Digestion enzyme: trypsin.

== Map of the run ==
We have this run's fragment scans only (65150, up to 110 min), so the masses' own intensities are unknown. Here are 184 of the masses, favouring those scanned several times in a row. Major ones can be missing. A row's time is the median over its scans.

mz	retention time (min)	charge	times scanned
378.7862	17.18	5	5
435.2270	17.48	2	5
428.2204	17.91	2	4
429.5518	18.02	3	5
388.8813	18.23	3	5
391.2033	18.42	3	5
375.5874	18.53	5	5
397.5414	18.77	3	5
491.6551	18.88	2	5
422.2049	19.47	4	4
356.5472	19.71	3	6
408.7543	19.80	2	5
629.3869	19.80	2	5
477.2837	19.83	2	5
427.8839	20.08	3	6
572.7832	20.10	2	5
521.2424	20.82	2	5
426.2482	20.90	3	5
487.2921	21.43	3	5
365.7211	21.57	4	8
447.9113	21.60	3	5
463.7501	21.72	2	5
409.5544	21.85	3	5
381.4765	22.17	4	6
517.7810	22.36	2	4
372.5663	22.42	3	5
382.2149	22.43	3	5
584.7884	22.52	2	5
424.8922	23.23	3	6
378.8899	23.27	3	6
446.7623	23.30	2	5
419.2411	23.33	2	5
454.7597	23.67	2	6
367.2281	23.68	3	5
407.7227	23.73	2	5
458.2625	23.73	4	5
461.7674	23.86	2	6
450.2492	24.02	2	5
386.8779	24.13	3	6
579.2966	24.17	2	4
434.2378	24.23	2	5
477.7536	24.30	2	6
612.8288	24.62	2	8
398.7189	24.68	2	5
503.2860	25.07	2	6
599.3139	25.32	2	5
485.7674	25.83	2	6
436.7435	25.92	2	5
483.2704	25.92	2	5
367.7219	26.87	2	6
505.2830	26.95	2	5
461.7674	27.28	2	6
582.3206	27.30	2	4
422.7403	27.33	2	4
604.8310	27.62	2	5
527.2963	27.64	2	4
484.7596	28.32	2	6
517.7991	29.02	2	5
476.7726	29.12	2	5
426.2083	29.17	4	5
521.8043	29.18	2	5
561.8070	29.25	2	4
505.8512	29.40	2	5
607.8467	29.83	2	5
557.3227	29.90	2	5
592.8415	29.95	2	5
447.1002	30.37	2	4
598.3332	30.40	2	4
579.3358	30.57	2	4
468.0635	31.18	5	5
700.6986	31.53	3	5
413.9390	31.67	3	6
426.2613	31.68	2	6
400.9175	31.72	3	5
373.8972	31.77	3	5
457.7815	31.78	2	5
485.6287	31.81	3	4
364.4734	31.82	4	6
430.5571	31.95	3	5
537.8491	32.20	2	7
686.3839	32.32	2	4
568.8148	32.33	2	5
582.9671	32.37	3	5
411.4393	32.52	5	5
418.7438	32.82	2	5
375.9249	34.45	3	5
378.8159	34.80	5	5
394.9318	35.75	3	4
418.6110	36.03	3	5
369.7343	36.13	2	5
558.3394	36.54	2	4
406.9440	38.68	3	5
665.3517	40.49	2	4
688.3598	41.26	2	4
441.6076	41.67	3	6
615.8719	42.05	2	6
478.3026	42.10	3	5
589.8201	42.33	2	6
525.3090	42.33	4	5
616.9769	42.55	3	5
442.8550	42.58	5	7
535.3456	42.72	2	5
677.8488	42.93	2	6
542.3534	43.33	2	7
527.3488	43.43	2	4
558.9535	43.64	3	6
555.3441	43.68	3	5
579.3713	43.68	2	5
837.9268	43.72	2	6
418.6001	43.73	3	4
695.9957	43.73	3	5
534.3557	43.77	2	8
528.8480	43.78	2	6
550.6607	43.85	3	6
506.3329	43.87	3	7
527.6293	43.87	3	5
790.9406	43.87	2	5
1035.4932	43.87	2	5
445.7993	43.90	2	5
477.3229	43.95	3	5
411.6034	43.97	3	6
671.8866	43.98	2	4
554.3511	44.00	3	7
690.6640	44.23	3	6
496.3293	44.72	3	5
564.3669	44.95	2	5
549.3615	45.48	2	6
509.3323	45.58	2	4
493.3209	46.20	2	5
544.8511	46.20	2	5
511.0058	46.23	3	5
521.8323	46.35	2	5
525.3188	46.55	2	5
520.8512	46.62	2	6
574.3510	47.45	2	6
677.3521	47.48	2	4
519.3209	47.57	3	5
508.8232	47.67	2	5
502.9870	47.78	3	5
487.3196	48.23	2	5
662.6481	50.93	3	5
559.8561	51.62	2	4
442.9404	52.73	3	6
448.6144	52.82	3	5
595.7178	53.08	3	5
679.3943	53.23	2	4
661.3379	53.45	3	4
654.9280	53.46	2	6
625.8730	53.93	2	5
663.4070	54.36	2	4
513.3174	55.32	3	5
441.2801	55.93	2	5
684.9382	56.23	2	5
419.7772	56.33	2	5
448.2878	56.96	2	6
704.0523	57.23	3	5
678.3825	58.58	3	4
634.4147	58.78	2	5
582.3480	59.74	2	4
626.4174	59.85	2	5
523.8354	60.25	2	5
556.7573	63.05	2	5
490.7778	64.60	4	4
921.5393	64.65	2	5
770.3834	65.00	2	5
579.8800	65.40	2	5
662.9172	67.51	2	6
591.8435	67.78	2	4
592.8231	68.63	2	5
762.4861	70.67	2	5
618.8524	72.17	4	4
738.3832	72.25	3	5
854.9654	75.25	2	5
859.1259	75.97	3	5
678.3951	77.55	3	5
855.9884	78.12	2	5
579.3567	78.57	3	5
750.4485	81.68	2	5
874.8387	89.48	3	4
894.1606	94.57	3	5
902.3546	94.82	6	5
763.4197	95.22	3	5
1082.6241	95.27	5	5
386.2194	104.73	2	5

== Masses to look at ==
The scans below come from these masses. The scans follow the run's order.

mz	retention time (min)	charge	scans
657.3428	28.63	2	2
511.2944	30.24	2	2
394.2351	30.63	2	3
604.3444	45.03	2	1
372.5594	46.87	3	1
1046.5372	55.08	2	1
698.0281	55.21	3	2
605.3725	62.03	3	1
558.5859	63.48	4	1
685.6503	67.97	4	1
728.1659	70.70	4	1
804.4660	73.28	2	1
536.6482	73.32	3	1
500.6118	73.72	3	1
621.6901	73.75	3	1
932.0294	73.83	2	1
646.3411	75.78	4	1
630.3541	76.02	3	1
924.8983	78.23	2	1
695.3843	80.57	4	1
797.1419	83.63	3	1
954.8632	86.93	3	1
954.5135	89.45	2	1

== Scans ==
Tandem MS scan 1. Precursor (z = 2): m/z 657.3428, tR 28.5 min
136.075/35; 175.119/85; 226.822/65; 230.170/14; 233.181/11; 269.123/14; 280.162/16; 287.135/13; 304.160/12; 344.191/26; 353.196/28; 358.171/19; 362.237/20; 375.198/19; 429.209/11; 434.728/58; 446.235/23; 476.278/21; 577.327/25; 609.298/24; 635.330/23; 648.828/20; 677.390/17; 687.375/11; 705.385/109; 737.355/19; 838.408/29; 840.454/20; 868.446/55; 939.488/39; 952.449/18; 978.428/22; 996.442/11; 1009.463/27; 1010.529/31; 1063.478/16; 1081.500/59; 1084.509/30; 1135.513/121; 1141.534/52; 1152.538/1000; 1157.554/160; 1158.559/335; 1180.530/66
Peak identities: 175.12 is y(1) | 304.16 is y(2) | 375.20 is y(3) | 446.24 is y(4) | 609.30 is y(5) | 737.36 is y(6) | 838.41 is y(7) | 952.45 is y(8) | 362.24 is b(1) | 476.28 is b(2) | 577.33 is b(3) | 705.39 is b(4) | 868.45 is b(5) | 939.49 is b(6) | 1010.53 is b(7) | 287.14 is y(2)-NH3 | 358.17 is y(3)-NH3 | 429.21 is y(4)-NH3 | 687.38 is b(4)-H2O | 677.39 is a(4) | 840.45 is a(5) | 648.83 is precursor-NH3 2+ | 136.08 is imm(Y)
ID: [+304.2071]-GNTQYAAER
Confidence in the match: very strong

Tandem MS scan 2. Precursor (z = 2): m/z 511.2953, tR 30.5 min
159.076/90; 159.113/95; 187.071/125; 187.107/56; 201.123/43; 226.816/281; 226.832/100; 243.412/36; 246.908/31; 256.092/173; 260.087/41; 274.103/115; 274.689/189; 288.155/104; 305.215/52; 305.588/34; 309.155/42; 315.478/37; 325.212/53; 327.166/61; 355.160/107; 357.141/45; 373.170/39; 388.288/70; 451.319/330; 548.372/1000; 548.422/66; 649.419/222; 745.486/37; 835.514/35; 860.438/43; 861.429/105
Peak identities: 451.32 is y(1) | 548.37 is y(2) | 649.42 is y(3) | 835.51 is y(5) | 187.07 is b(2) | 274.10 is b(3) | 373.17 is b(4) | 256.09 is b(3)-H2O | 355.16 is b(4)-H2O | 159.08 is a(2) | 159.11 is int. SV-CO | 187.11 is int. SV | 201.12 is int. VT | 288.16 is int. SVT | 305.22 is intact tag
ID: GESVTPK[+304.2071]
Confidence in the match: very strong

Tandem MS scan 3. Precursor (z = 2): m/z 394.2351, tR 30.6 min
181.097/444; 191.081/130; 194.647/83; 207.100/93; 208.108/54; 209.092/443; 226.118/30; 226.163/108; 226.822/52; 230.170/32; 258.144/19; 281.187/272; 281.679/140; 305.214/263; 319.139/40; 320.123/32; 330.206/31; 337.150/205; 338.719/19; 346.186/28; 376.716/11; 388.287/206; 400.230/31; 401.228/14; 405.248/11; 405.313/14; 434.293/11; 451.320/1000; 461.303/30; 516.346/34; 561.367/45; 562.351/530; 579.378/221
Peak identities: no ion series assigned
ID: no confident match

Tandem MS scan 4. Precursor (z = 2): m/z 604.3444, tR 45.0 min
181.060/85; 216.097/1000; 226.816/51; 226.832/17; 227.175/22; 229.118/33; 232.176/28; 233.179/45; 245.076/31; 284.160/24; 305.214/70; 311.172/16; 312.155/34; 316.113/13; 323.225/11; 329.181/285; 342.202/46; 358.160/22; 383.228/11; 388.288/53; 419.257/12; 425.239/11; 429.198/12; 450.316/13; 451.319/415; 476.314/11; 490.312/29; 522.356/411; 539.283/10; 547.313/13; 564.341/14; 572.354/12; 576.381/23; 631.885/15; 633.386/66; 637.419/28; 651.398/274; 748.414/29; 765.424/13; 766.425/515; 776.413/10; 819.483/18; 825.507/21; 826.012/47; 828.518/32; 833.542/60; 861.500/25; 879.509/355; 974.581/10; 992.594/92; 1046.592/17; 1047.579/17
Peak identities: 451.32 is y(1) | 522.36 is y(2) | 651.40 is y(3) | 766.43 is y(4) | 879.51 is y(5) | 992.59 is y(6) | 216.10 is b(2) | 329.18 is b(3) | 633.39 is y(3)-H2O | 748.41 is y(4)-H2O | 861.50 is y(5)-H2O | 974.58 is y(6)-H2O | 311.17 is b(3)-H2O | 312.16 is b(3)-NH3 | 425.24 is b(4)-NH3 | 539.28 is b(5)-H2O | 227.18 is int. IL | 229.12 is int. LD | 245.08 is int. DE | 316.11 is int. DEA | 342.20 is int. ILD | 358.16 is int. LDE | 429.20 is int. LDEA | 305.21 is intact tag
ID: SQILDEAK[+304.2071]
Confidence in the match: very strong

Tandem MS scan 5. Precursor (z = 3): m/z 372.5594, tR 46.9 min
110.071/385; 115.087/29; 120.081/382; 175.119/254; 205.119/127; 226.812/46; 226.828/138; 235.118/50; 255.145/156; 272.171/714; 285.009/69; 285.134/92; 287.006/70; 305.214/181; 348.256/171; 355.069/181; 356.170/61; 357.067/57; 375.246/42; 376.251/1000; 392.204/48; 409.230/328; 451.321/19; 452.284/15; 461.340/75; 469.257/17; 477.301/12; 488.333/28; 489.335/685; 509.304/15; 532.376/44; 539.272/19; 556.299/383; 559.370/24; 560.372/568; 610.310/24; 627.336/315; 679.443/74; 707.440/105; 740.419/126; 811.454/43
Peak identities: 175.12 is y(1) | 272.17 is y(2) | 409.23 is y(3) | 205.12 is y(3) 2+ | 556.30 is y(4) | 627.34 is y(5) | 740.42 is y(6) | 376.25 is b(1) | 489.34 is b(2) | 560.37 is b(3) | 707.44 is b(4) | 255.15 is y(2)-NH3 | 392.20 is y(3)-NH3 | 539.27 is y(4)-NH3 | 610.31 is y(5)-NH3 | 348.26 is a(1) | 461.34 is a(2) | 532.38 is a(3) | 679.44 is a(4) | 235.12 is int. HP | 285.13 is int. FH | 356.17 is int. AFH | 469.26 is int. LAFH | 110.07 is imm(H) | 120.08 is imm(F) | 305.21 is intact tag
ID: [+304.2071]-ALAFHPR
Confidence in the match: very strong

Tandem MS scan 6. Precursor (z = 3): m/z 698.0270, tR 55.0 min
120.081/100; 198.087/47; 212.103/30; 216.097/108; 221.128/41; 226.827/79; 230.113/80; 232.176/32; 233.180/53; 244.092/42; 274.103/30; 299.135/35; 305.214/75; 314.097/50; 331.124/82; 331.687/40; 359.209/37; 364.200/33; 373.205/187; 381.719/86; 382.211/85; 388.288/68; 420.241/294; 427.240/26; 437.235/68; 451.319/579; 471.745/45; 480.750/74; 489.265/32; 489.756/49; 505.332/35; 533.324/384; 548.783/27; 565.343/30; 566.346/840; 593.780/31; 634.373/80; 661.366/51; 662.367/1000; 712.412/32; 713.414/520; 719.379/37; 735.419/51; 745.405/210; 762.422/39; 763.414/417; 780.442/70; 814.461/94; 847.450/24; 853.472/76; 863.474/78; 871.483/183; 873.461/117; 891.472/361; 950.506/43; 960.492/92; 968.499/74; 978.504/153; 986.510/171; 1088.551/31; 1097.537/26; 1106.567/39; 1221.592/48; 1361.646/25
Peak identities: 451.32 is y(1) | 566.35 is y(2) | 713.41 is y(3) | 814.46 is y(4) | 871.48 is y(5) | 986.51 is y(6) | 420.24 is b(1) | 533.32 is b(2) | 662.37 is b(3) | 763.41 is b(4) | 891.47 is b(5) | 978.50 is b(6) | 1106.57 is b(7) | 1221.59 is b(8) | 853.47 is y(5)-H2O | 427.24 is y(5)-H2O 2+ | 968.50 is y(6)-H2O | 1097.54 is y(7)-NH3 | 548.78 is y(7)-H2O 2+ | 745.41 is b(4)-H2O | 873.46 is b(5)-H2O | 960.49 is b(6)-H2O | 1088.55 is b(7)-H2O | 1361.65 is b(10)-H2O | 505.33 is a(2) | 634.37 is a(3) | 735.42 is a(4) | 863.47 is a(5) | 950.51 is a(6) | 198.09 is int. QS-H2O | 212.10 is int. TQ-H2O | 216.10 is int. QS | 230.11 is int. TQ | 244.09 is int. QD | 274.10 is int. DGT | 331.12 is int. SQD | 120.08 is imm(F) | 305.21 is intact tag
ID: [+304.2071]-DLETQSQDGTFDK[+304.2071]
Confidence in the match: very strong

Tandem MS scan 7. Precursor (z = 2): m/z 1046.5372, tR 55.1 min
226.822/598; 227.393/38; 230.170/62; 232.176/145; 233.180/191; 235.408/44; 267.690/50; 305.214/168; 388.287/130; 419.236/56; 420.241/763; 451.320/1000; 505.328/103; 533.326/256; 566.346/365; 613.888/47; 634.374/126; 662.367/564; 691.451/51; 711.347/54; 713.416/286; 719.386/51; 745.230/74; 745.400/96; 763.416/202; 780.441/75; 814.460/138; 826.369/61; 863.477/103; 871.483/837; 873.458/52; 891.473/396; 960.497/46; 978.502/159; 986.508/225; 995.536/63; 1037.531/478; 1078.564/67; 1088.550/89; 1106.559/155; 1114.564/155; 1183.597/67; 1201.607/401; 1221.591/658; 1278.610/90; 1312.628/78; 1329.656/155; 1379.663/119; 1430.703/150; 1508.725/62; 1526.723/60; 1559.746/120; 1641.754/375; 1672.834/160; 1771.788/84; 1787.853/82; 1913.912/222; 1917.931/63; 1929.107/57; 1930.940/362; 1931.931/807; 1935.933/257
Same neutral mass as scan 6, in a different charge state and at about the same time. Recurring here: scan 6's b(7), b(8), y(1), y(2), y(3), y(4), y(5) and y(6).
Peak identities: 451.32 is y(1) | 566.35 is y(2) | 713.42 is y(3) | 814.46 is y(4) | 871.48 is y(5) | 986.51 is y(6) | 1114.56 is y(7) | 1201.61 is y(8) | 1329.66 is y(9) | 1430.70 is y(10) | 1559.75 is y(11) | 1672.83 is y(12) | 420.24 is b(1) | 533.33 is b(2) | 662.37 is b(3) | 763.42 is b(4) | 891.47 is b(5) | 978.50 is b(6) | 1106.56 is b(7) | 1221.59 is b(8) | 1278.61 is b(9) | 1379.66 is b(10) | 1526.72 is b(11) | 1641.75 is b(12) | 1183.60 is y(8)-H2O | 1312.63 is y(9)-NH3 | 745.40 is b(4)-H2O | 873.46 is b(5)-H2O | 960.50 is b(6)-H2O | 1088.55 is b(7)-H2O | 1508.73 is b(11)-H2O | 505.33 is a(2) | 634.37 is a(3) | 863.48 is a(5) | 1078.56 is a(7) | 1037.53 is precursor-H2O 2+ | 305.21 is intact tag
ID: [+304.2071]-DLETQSQDGTFDK[+304.2071]
Confidence in the match: very strong

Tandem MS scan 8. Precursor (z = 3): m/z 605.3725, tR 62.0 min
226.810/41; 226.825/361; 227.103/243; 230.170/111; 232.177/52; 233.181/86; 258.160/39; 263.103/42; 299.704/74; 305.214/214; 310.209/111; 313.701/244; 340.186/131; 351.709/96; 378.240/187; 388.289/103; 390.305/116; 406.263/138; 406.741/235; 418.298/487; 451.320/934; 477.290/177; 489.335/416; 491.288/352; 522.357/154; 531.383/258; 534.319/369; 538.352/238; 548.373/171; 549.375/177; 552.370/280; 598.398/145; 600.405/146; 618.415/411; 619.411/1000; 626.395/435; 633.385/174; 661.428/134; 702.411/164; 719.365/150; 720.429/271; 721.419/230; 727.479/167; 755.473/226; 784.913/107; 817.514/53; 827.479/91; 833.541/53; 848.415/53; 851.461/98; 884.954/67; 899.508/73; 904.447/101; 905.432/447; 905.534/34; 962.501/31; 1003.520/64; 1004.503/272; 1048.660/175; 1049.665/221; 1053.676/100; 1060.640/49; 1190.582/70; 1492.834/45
Peak identities: 451.32 is y(1) | 522.36 is y(2) | 619.41 is y(3) | 310.21 is y(3) 2+ | 833.54 is y(5) | 418.30 is b(1) | 531.38 is b(2) | 618.42 is b(3) | 755.47 is b(4) | 378.24 is b(4) 2+ | 491.29 is b(6) 2+ | 600.41 is b(3)-H2O | 390.31 is a(1) | 727.48 is a(4) | 340.19 is int. PEL | 305.21 is intact tag
ID: [+304.2071]-ILSHPELTPAK[+304.2071]
Confidence in the match: very strong

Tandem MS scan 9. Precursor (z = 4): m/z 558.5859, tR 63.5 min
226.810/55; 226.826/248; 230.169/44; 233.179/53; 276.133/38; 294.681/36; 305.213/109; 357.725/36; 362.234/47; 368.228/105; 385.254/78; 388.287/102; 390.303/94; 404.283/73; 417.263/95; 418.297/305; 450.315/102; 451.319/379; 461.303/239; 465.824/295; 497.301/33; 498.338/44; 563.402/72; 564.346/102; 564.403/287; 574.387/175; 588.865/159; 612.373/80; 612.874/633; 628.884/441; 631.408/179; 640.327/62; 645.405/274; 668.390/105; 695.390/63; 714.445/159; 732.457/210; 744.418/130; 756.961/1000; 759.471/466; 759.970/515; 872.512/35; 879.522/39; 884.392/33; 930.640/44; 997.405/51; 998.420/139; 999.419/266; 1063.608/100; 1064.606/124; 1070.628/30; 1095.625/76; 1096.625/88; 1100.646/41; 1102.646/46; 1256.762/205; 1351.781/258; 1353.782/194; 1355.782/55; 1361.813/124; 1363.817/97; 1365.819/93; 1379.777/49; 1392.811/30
Peak identities: 451.32 is y(1) | 695.39 is y(3) | 564.35 is y(4) 2+ | 612.87 is y(5) 2+ | 404.28 is b(1) | 461.30 is b(2) | 574.39 is b(3) | 631.41 is b(4) | 732.46 is b(5) | 879.52 is b(6) | 668.39 is y(6)-NH3 2+ | 714.45 is b(5)-H2O | 759.97 is b(9)-H2O 2+ | 305.21 is intact tag
ID: [+304.2071]-VGIGTFQPK[+304.2071]DEK[+304.2071]
Confidence in the match: very strong

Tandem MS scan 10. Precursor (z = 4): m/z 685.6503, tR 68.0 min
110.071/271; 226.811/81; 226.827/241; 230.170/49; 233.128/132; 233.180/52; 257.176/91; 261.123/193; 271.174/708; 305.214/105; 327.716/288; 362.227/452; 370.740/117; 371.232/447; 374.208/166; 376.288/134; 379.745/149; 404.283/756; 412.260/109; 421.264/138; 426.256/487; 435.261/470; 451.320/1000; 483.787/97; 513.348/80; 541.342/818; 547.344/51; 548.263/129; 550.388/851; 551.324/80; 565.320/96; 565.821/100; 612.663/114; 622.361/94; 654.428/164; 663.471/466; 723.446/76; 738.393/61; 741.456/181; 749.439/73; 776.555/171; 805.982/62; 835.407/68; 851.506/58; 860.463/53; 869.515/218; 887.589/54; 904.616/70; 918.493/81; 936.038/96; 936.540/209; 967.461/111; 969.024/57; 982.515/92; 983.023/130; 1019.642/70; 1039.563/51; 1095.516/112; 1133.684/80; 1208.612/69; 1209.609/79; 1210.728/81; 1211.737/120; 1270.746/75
Peak identities: 451.32 is y(1) | 550.39 is y(2) | 663.47 is y(3) | 776.56 is y(4) | 904.62 is y(5) | 1019.64 is y(6) | 1133.68 is y(7) | 1270.75 is y(8) | 749.44 is y(10) 2+ | 805.98 is y(11) 2+ | 936.04 is y(13) 2+ | 404.28 is b(1) | 541.34 is b(2) | 271.17 is b(2) 2+ | 654.43 is b(3) | 327.72 is b(3) 2+ | 741.46 is b(4) | 371.23 is b(4) 2+ | 869.52 is b(5) | 435.26 is b(5) 2+ | 483.79 is b(6) 2+ | 565.32 is b(7) 2+ | 918.49 is b(13) 2+ | 612.66 is b(13) 3+ | 982.52 is b(14) 2+ | 887.59 is y(5)-NH3 | 723.45 is b(4)-H2O | 362.23 is b(4)-H2O 2+ | 851.51 is b(5)-H2O | 426.26 is b(5)-H2O 2+ | 376.29 is a(1) | 513.35 is a(2) | 233.13 is int. PY-CO | 261.12 is int. PY | 374.21 is int. PYI | 738.39 is int. PYIVQH | 110.07 is imm(H) | 305.21 is intact tag | 565.82 is b(7) 2+ isotope | 936.54 is y(13) 2+ isotope | 983.02 is b(14) 2+ isotope
ID: [+304.2071]-VHLSQPYIVQHNDQLLVK[+304.2071]
Confidence in the match: very strong

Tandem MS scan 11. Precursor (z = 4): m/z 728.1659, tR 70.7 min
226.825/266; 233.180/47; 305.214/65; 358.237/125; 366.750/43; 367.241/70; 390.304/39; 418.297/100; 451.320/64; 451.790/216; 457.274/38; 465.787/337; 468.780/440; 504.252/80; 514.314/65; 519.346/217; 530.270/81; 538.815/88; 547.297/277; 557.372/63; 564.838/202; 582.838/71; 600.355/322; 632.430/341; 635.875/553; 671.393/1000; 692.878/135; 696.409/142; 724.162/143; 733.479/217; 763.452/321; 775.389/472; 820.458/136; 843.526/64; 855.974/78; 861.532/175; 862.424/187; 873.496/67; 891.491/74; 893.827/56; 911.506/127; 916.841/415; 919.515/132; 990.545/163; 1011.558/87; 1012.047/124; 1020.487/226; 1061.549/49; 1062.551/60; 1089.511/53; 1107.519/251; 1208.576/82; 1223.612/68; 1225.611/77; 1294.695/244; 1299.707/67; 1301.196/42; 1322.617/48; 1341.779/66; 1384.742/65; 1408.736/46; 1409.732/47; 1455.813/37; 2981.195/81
Peak identities: 504.25 is y(5) | 468.78 is y(6) 2+ | 582.84 is y(8) 2+ | 1384.74 is y(10) | 692.88 is y(10) 2+ | 820.46 is y(13) 2+ | 855.97 is y(14) 2+ | 891.49 is y(15) 2+ | 990.55 is y(17) 2+ | 465.79 is b(5) 2+ | 514.31 is b(6) 2+ | 564.84 is b(7) 2+ | 600.36 is b(8) 2+ | 635.88 is b(9) 2+ | 1341.78 is b(10) | 671.39 is b(10) 2+ | 763.45 is b(12) 2+ | 873.50 is b(14) 2+ | 557.37 is b(2)-NH3 | 457.27 is b(5)-NH3 2+ | 305.21 is intact tag
ID: [+304.2071]-RIINEPTAAALAYGLDK[+304.2071]GTGNR
Confidence in the match: very strong
Likely co-fragmented peptide: [+304.2071]-ITLTQNTSGTSPMPQFR, 3+, precursor 728.38. Ions: 519.35 is b(2) | 547.30 is y(4) | 632.43 is b(3) | 733.48 is b(4) | 775.39 is y(6) | 861.53 is b(5) | 862.42 is y(7) | 1020.49 is y(9) | 1107.52 is y(10) | 1208.58 is y(11) | 1322.62 is y(12)

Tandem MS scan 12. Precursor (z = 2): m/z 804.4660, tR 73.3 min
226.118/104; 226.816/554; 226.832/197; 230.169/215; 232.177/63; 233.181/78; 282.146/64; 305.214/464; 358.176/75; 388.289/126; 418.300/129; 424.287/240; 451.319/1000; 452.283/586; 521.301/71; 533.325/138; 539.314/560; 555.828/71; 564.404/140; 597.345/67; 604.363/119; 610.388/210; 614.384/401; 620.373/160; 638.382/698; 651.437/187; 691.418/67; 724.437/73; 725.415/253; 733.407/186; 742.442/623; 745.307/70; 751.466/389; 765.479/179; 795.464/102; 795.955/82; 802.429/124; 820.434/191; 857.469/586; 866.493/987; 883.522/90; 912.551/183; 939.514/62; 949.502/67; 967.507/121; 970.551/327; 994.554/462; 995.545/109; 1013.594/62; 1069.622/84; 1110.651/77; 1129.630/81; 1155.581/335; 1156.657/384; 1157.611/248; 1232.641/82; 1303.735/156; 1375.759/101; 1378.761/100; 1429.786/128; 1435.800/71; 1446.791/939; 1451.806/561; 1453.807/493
Peak identities: 451.32 is y(1) | 614.38 is y(2) | 742.44 is y(3) | 857.47 is y(4) | 970.55 is y(5) | 1069.62 is y(6) | 1156.66 is y(7) | 452.28 is b(1) | 539.31 is b(2) | 638.38 is b(3) | 751.47 is b(4) | 866.49 is b(5) | 994.55 is b(6) | 1157.61 is b(7) | 725.42 is y(3)-NH3 | 521.30 is b(2)-H2O | 620.37 is b(3)-H2O | 424.29 is a(1) | 610.39 is a(3) | 795.46 is precursor-H2O 2+ | 795.96 is precursor-NH3 2+ | 305.21 is intact tag
ID: [+304.2071]-FSVIDQYK[+304.2071]
Confidence in the match: very strong

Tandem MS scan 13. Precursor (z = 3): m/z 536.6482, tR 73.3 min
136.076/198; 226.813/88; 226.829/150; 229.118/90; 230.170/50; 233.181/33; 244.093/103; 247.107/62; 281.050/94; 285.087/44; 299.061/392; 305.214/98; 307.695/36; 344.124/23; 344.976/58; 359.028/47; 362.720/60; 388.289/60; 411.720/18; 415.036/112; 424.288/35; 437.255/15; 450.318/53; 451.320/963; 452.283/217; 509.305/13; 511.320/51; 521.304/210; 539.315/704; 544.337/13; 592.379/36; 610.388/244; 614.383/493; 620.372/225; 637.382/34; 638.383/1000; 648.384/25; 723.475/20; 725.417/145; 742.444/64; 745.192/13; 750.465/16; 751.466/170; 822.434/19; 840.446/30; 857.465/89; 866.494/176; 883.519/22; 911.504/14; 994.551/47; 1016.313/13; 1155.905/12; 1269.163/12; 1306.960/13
Same neutral mass as scan 12, in a different charge state and at about the same time. Recurring here: that scan's b(3), b(4), b(5), b(6), y(1), y(2), y(3) and y(4).
Peak identities: 451.32 is y(1) | 614.38 is y(2) | 307.70 is y(2) 2+ | 742.44 is y(3) | 857.47 is y(4) | 452.28 is b(1) | 539.32 is b(2) | 638.38 is b(3) | 751.47 is b(4) | 866.49 is b(5) | 994.55 is b(6) | 725.42 is y(3)-NH3 | 840.45 is y(4)-NH3 | 521.30 is b(2)-H2O | 620.37 is b(3)-H2O | 424.29 is a(1) | 511.32 is a(2) | 610.39 is a(3) | 723.48 is a(4) | 229.12 is int. ID | 244.09 is int. DQ | 136.08 is imm(Y) | 305.21 is intact tag
ID: [+304.2071]-FSVIDQYK[+304.2071]
Confidence in the match: very strong

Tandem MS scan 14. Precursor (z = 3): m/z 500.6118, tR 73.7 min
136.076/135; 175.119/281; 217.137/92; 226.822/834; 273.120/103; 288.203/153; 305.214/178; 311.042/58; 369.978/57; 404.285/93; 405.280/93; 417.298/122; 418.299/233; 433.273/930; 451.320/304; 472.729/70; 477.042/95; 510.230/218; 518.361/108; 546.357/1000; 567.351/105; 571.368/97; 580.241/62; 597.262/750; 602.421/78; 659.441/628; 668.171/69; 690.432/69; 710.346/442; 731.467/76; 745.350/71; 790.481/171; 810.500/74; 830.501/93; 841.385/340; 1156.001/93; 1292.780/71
Peak identities: 175.12 is y(1) | 510.23 is y(4) | 597.26 is y(5) | 710.35 is y(6) | 841.39 is y(7) | 433.27 is b(1) | 546.36 is b(2) | 659.44 is b(3) | 790.48 is b(4) | 273.12 is y(2)-NH3 | 580.24 is y(5)-NH3 | 405.28 is a(1) | 518.36 is a(2) | 136.08 is imm(Y) | 305.21 is intact tag
ID: [+304.2071]-QLLMISGYDR
Confidence in the match: very strong

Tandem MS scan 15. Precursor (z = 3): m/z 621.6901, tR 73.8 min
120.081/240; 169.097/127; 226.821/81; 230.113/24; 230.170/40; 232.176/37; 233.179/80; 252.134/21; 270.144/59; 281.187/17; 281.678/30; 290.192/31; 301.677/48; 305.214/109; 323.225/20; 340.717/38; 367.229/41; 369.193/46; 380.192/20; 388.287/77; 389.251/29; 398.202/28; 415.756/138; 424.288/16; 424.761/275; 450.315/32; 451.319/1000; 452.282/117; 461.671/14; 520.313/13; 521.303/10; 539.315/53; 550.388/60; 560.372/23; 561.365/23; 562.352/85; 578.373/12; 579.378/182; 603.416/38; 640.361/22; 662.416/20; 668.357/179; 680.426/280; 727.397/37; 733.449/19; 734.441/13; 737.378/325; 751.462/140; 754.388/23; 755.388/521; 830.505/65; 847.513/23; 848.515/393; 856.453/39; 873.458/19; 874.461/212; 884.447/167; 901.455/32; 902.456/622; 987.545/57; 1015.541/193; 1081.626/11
Peak identities: 451.32 is y(1) | 579.38 is y(2) | 290.19 is y(2) 2+ | 680.43 is y(3) | 340.72 is y(3) 2+ | 751.46 is y(4) | 848.52 is y(5) | 424.76 is y(5) 2+ | 452.28 is b(1) | 539.32 is b(2) | 668.36 is b(3) | 755.39 is b(4) | 902.46 is b(5) | 1015.54 is b(6) | 561.37 is y(2)-H2O | 562.35 is y(2)-NH3 | 281.68 is y(2)-NH3 2+ | 662.42 is y(3)-H2O | 733.45 is y(4)-H2O | 734.44 is y(4)-NH3 | 367.23 is y(4)-H2O 2+ | 830.51 is y(5)-H2O | 415.76 is y(5)-H2O 2+ | 521.30 is b(2)-H2O | 737.38 is b(4)-H2O | 884.45 is b(5)-H2O | 424.29 is a(1) | 640.36 is a(3) | 727.40 is a(4) | 874.46 is a(5) | 987.55 is a(6) | 169.10 is int. PA | 230.11 is int. TQ | 252.13 is int. PAT-H2O | 270.14 is int. PAT | 398.20 is int. PATQ | 120.08 is imm(F) | 305.21 is intact tag
ID: [+304.2071]-FSESFIPATQK[+304.2071]
Confidence in the match: very strong

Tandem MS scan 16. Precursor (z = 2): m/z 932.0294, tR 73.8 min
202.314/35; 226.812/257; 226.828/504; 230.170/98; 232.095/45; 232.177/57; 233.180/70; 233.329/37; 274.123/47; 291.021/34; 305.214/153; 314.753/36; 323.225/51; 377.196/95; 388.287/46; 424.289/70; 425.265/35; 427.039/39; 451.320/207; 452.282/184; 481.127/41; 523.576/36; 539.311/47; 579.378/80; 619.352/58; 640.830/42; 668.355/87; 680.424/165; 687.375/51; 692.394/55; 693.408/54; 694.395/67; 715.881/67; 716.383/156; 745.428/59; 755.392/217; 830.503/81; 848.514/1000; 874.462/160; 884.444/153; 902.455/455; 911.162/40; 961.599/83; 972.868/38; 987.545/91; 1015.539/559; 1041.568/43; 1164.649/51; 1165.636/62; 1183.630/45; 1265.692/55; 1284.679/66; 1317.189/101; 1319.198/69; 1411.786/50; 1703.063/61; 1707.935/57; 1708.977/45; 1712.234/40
The same neutral mass as scan 15, in a different charge state and at about the same time. Recurring here: that scan's b(3), b(4), b(5), b(6), y(1), y(2), y(3) and y(5).
Peak identities: 451.32 is y(1) | 579.38 is y(2) | 680.42 is y(3) | 848.51 is y(5) | 961.60 is y(6) | 1411.79 is y(10) | 452.28 is b(1) | 539.31 is b(2) | 668.36 is b(3) | 755.39 is b(4) | 902.46 is b(5) | 1015.54 is b(6) | 1183.63 is b(8) | 1284.68 is b(9) | 830.50 is y(5)-H2O | 884.44 is b(5)-H2O | 424.29 is a(1) | 874.46 is a(5) | 987.55 is a(6) | 305.21 is intact tag
ID: [+304.2071]-FSESFIPATQK[+304.2071]
Confidence in the match: very strong

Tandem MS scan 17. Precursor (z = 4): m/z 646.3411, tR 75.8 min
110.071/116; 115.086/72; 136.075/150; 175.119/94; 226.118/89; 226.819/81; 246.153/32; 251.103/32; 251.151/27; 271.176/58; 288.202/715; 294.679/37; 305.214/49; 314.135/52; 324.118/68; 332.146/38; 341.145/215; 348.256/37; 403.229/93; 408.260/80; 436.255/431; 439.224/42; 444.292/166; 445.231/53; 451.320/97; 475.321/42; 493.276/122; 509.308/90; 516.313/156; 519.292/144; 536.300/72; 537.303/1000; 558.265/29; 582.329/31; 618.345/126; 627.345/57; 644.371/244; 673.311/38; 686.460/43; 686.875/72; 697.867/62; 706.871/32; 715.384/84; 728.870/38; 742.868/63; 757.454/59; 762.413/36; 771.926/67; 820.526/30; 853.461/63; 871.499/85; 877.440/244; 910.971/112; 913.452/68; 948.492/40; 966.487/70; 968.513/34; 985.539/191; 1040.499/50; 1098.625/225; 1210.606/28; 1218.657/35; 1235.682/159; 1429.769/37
Peak identities: 175.12 is y(1) | 288.20 is y(2) | 403.23 is y(3) | 516.31 is y(4) | 644.37 is y(5) | 757.45 is y(6) | 871.50 is y(7) | 985.54 is y(8) | 493.28 is y(8) 2+ | 1098.63 is y(9) | 1235.68 is y(10) | 618.35 is y(10) 2+ | 686.88 is y(11) 2+ | 1429.77 is y(12) | 715.38 is y(12) 2+ | 771.93 is y(13) 2+ | 853.46 is y(14) 2+ | 910.97 is y(15) 2+ | 436.26 is b(1) | 537.30 is b(2) | 762.41 is b(4) | 877.44 is b(5) | 1040.50 is b(6) | 1210.61 is b(8) | 742.87 is b(10) 2+ | 913.45 is b(13) 2+ | 271.18 is y(2)-NH3 | 627.35 is y(5)-NH3 | 968.51 is y(8)-NH3 | 1218.66 is y(10)-NH3 | 706.87 is y(12)-NH3 2+ | 966.49 is y(16)-NH3 2+ | 519.29 is b(2)-H2O | 408.26 is a(1) | 509.31 is a(2) | 226.12 is int. PQ | 251.15 is int. HL | 332.15 is int. GHH | 341.15 is int. PQD | 445.23 is int. IGHH | 110.07 is imm(H) | 136.08 is imm(Y) | 305.21 is intact tag
ID: [+304.2071]-MTPQDYIGHHLNNLQLDLR
Confidence in the match: very strong

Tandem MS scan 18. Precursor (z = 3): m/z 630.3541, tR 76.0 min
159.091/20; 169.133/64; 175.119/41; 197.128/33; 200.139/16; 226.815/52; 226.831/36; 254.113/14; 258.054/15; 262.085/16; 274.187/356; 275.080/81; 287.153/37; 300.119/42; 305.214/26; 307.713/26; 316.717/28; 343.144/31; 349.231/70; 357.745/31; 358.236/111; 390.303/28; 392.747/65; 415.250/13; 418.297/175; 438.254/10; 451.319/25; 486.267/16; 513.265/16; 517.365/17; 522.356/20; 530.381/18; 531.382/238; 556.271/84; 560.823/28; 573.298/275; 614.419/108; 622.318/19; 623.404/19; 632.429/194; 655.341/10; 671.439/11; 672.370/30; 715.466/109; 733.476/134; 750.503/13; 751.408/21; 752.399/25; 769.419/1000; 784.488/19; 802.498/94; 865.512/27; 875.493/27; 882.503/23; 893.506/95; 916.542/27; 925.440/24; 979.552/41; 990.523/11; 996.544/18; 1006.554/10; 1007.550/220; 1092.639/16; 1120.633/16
Peak identities: 175.12 is y(1) | 274.19 is y(2) | 573.30 is y(5) | 287.15 is y(5) 2+ | 672.37 is y(6) | 769.42 is y(7) | 882.50 is y(8) | 996.54 is y(9) | 418.30 is b(1) | 531.38 is b(2) | 632.43 is b(3) | 733.48 is b(4) | 893.51 is b(5) | 1007.55 is b(6) | 1120.63 is b(7) | 556.27 is y(5)-NH3 | 655.34 is y(6)-NH3 | 751.41 is y(7)-H2O | 752.40 is y(7)-NH3 | 614.42 is b(3)-H2O | 715.47 is b(4)-H2O | 875.49 is b(5)-H2O | 990.52 is b(6)-NH3 | 390.30 is a(1) | 865.51 is a(5) | 979.55 is a(6) | 1092.64 is a(7) | 169.13 is int. PV-CO | 197.13 is int. PV | 262.09 is int. TC[+57.0215] | 275.08 is int. C[+57.0215]N | 300.12 is int. PSD | 305.21 is intact tag
ID: [+304.2071]-LLTTC[+57.0215]NIPVPSDVR
Confidence in the match: very strong

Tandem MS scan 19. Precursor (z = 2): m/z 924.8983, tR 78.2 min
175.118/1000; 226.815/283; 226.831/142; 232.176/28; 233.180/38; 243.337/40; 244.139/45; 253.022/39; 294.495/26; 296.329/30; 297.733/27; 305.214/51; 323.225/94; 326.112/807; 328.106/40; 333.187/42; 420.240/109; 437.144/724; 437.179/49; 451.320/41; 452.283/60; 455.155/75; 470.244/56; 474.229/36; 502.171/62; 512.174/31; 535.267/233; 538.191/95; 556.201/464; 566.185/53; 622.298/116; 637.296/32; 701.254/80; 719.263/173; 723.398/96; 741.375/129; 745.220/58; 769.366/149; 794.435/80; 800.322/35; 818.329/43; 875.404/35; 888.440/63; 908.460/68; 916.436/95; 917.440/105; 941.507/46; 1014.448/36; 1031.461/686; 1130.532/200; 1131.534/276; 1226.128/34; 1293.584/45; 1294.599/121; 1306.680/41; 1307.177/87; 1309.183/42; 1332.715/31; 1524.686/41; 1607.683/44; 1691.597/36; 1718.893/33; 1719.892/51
Peak identities: 175.12 is y(1) | 326.11 is y(2) | 455.16 is y(3) | 556.20 is y(4) | 719.26 is y(5) | 818.33 is y(6) | 420.24 is b(1) | 535.27 is b(2) | 622.30 is b(3) | 769.37 is b(4) | 916.44 is b(5) | 1031.46 is b(6) | 1130.53 is b(7) | 1293.58 is b(8) | 437.14 is y(3)-H2O | 538.19 is y(4)-H2O | 701.25 is y(5)-H2O | 800.32 is y(6)-H2O | 741.38 is a(4) | 888.44 is a(5) | 305.21 is intact tag | 917.44 is b(5) isotope | 1131.53 is b(7) isotope
ID: [+304.2071]-DDSFFDVYTEC[+47.9847]R
Confidence in the match: strong

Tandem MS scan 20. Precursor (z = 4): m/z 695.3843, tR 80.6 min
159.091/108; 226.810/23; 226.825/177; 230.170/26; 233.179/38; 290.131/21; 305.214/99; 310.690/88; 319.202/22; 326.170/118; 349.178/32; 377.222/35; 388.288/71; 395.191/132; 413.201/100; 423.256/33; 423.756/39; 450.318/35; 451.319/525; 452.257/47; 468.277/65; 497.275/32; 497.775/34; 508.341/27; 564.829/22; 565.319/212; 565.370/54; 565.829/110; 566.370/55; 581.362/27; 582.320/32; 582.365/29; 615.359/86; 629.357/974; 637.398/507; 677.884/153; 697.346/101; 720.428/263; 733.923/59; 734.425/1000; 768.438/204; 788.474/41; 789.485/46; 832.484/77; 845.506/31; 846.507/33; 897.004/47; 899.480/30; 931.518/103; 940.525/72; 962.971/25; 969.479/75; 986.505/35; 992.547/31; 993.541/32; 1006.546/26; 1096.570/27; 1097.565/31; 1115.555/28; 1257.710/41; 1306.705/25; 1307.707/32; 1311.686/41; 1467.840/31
Peak identities: 451.32 is y(1) | 637.40 is y(2) | 319.20 is y(2) 2+ | 768.44 is y(3) | 899.48 is y(4) | 986.51 is y(5) | 1115.56 is y(6) | 1311.69 is y(8) | 468.28 is b(1) | 582.32 is b(2) | 697.35 is b(3) | 1257.71 is b(5) | 629.36 is b(5) 2+ | 677.88 is b(6) 2+ | 1467.84 is b(7) | 734.43 is b(7) 2+ | 832.48 is b(9) 2+ | 897.00 is b(10) 2+ | 940.53 is b(11) 2+ | 310.69 is y(2)-NH3 2+ | 969.48 is y(5)-NH3 | 931.52 is b(11)-H2O 2+ | 326.17 is int. PVE | 413.20 is int. PVES | 159.09 is imm(W) | 305.21 is intact tag
ID: [+304.2071]-YNDK[+304.2071]QPIPVESMMWK[+304.2071]
Confidence in the match: very strong

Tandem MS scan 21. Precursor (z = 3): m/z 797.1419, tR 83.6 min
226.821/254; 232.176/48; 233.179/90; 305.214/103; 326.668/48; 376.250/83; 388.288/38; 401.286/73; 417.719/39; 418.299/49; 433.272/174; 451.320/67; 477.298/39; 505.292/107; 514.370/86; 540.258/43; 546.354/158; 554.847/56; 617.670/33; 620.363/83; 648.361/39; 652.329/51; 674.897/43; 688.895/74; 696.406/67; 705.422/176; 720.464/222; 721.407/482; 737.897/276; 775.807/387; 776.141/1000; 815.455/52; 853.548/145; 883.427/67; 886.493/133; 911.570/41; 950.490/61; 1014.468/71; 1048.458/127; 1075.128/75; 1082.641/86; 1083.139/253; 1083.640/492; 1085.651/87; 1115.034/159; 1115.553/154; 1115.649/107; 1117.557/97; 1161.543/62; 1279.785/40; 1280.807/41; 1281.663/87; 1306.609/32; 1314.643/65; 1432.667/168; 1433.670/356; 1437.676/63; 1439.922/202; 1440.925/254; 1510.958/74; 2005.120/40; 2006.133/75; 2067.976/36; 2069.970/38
Peak identities: 401.29 is y(3) | 514.37 is y(4) | 853.55 is y(7) | 1439.92 is y(10) | 720.46 is y(10) 2+ | 1510.96 is y(11) | 376.25 is b(1) | 505.29 is b(2) | 652.33 is b(3) | 950.49 is b(6) | 815.46 is b(5)-CH4SO | 886.49 is b(6)-CH4SO | 477.30 is a(2) | 775.81 is precursor-CH4SO 3+ | 305.21 is intact tag | 776.14 is precursor-CH4SO 3+ isotope | 1440.93 is y(10) isotope
ID: [+304.2071]-AEM[+15.9949]NIAPGK[+304.2071]PLELLLR
Confidence in the match: strong

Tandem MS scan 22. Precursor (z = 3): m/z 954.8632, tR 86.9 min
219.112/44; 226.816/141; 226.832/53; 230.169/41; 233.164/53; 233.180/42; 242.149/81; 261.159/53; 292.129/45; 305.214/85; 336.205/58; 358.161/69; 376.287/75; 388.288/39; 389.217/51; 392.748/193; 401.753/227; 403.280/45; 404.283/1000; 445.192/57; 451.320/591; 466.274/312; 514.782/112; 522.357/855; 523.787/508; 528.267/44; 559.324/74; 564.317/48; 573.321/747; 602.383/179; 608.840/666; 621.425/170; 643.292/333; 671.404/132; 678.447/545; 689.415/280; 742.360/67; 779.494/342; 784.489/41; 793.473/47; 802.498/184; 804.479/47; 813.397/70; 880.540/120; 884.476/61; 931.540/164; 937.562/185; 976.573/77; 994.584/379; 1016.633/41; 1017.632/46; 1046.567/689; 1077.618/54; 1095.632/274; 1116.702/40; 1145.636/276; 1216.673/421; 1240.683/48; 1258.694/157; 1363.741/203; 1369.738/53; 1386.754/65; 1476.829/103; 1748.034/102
Peak identities: 451.32 is y(1) | 522.36 is y(2) | 621.43 is y(3) | 678.45 is y(4) | 779.49 is y(5) | 880.54 is y(6) | 937.56 is y(7) | 994.58 is y(8) | 1095.63 is y(9) | 1258.69 is y(10) | 1386.75 is y(11) | 404.28 is b(1) | 602.38 is b(3) | 689.42 is b(4) | 802.50 is b(5) | 931.54 is b(6) | 1046.57 is b(7) | 1145.64 is b(8) | 1216.67 is b(9) | 1363.74 is b(10) | 1476.83 is b(11) | 976.57 is y(8)-H2O | 1077.62 is y(9)-H2O | 1240.68 is y(10)-H2O | 1369.74 is y(11)-NH3 | 671.40 is b(4)-H2O | 784.49 is b(5)-H2O | 376.29 is a(1) | 219.11 is int. AF | 233.16 is int. FL-CO | 242.15 is int. LQ | 261.16 is int. FL | 292.13 is int. QY | 358.16 is int. LED | 389.22 is int. FLQ | 445.19 is int. SLED | 528.27 is int. PTSLE | 643.29 is int. PTSLED | 305.21 is intact tag
ID: [+304.2071]-VPTSLEDVAFLQYTGGTTGVAK[+304.2071]
Confidence in the match: very strong

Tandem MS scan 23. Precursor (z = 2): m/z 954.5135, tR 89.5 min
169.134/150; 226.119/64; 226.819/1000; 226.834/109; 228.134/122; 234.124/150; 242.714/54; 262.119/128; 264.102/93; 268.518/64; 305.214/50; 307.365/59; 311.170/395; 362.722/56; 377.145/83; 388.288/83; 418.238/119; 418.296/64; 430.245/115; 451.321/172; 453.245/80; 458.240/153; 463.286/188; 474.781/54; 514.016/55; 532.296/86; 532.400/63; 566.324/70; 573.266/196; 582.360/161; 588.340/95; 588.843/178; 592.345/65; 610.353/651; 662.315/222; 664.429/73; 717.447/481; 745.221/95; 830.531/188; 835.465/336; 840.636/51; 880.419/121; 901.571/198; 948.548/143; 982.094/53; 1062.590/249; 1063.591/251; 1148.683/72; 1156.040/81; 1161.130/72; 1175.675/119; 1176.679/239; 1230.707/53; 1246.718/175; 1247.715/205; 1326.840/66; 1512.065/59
Peak identities: no ion series assigned
ID: unknown

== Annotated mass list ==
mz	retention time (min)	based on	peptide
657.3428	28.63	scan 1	[+304.2071]-GNTQYAAER
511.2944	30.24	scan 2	GESVTPK[+304.2071]
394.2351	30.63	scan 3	unlabelled
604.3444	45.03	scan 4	SQILDEAK[+304.2071]
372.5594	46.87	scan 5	[+304.2071]-ALAFHPR
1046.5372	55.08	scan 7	[+304.2071]-DLETQSQDGTFDK[+304.2071]
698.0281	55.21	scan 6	[+304.2071]-DLETQSQDGTFDK[+304.2071]
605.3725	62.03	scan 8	[+304.2071]-ILSHPELTPAK[+304.2071]
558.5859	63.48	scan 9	[+304.2071]-VGIGTFQPK[+304.2071]DEK[+304.2071]
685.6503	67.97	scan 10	[+304.2071]-VHLSQPYIVQHNDQLLVK[+304.2071]
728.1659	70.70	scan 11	[+304.2071]-RIINEPTAAALAYGLDK[+304.2071]GTGNR
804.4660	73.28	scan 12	[+304.2071]-FSVIDQYK[+304.2071]
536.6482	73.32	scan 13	[+304.2071]-FSVIDQYK[+304.2071]
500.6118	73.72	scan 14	[+304.2071]-QLLMISGYDR
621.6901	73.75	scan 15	[+304.2071]-FSESFIPATQK[+304.2071]
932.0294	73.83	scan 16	[+304.2071]-FSESFIPATQK[+304.2071]
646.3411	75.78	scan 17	[+304.2071]-MTPQDYIGHHLNNLQLDLR
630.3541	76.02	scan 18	[+304.2071]-LLTTC[+57.0215]NIPVPSDVR
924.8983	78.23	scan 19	[+304.2071]-DDSFFDVYTEC[+47.9847]R
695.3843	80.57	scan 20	[+304.2071]-YNDK[+304.2071]QPIPVESMMWK[+304.2071]
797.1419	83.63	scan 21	[+304.2071]-AEM[+15.9949]NIAPGK[+304.2071]PLELLLR
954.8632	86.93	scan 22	[+304.2071]-VPTSLEDVAFLQYTGGTTGVAK[+304.2071]
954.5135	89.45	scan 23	unlabelled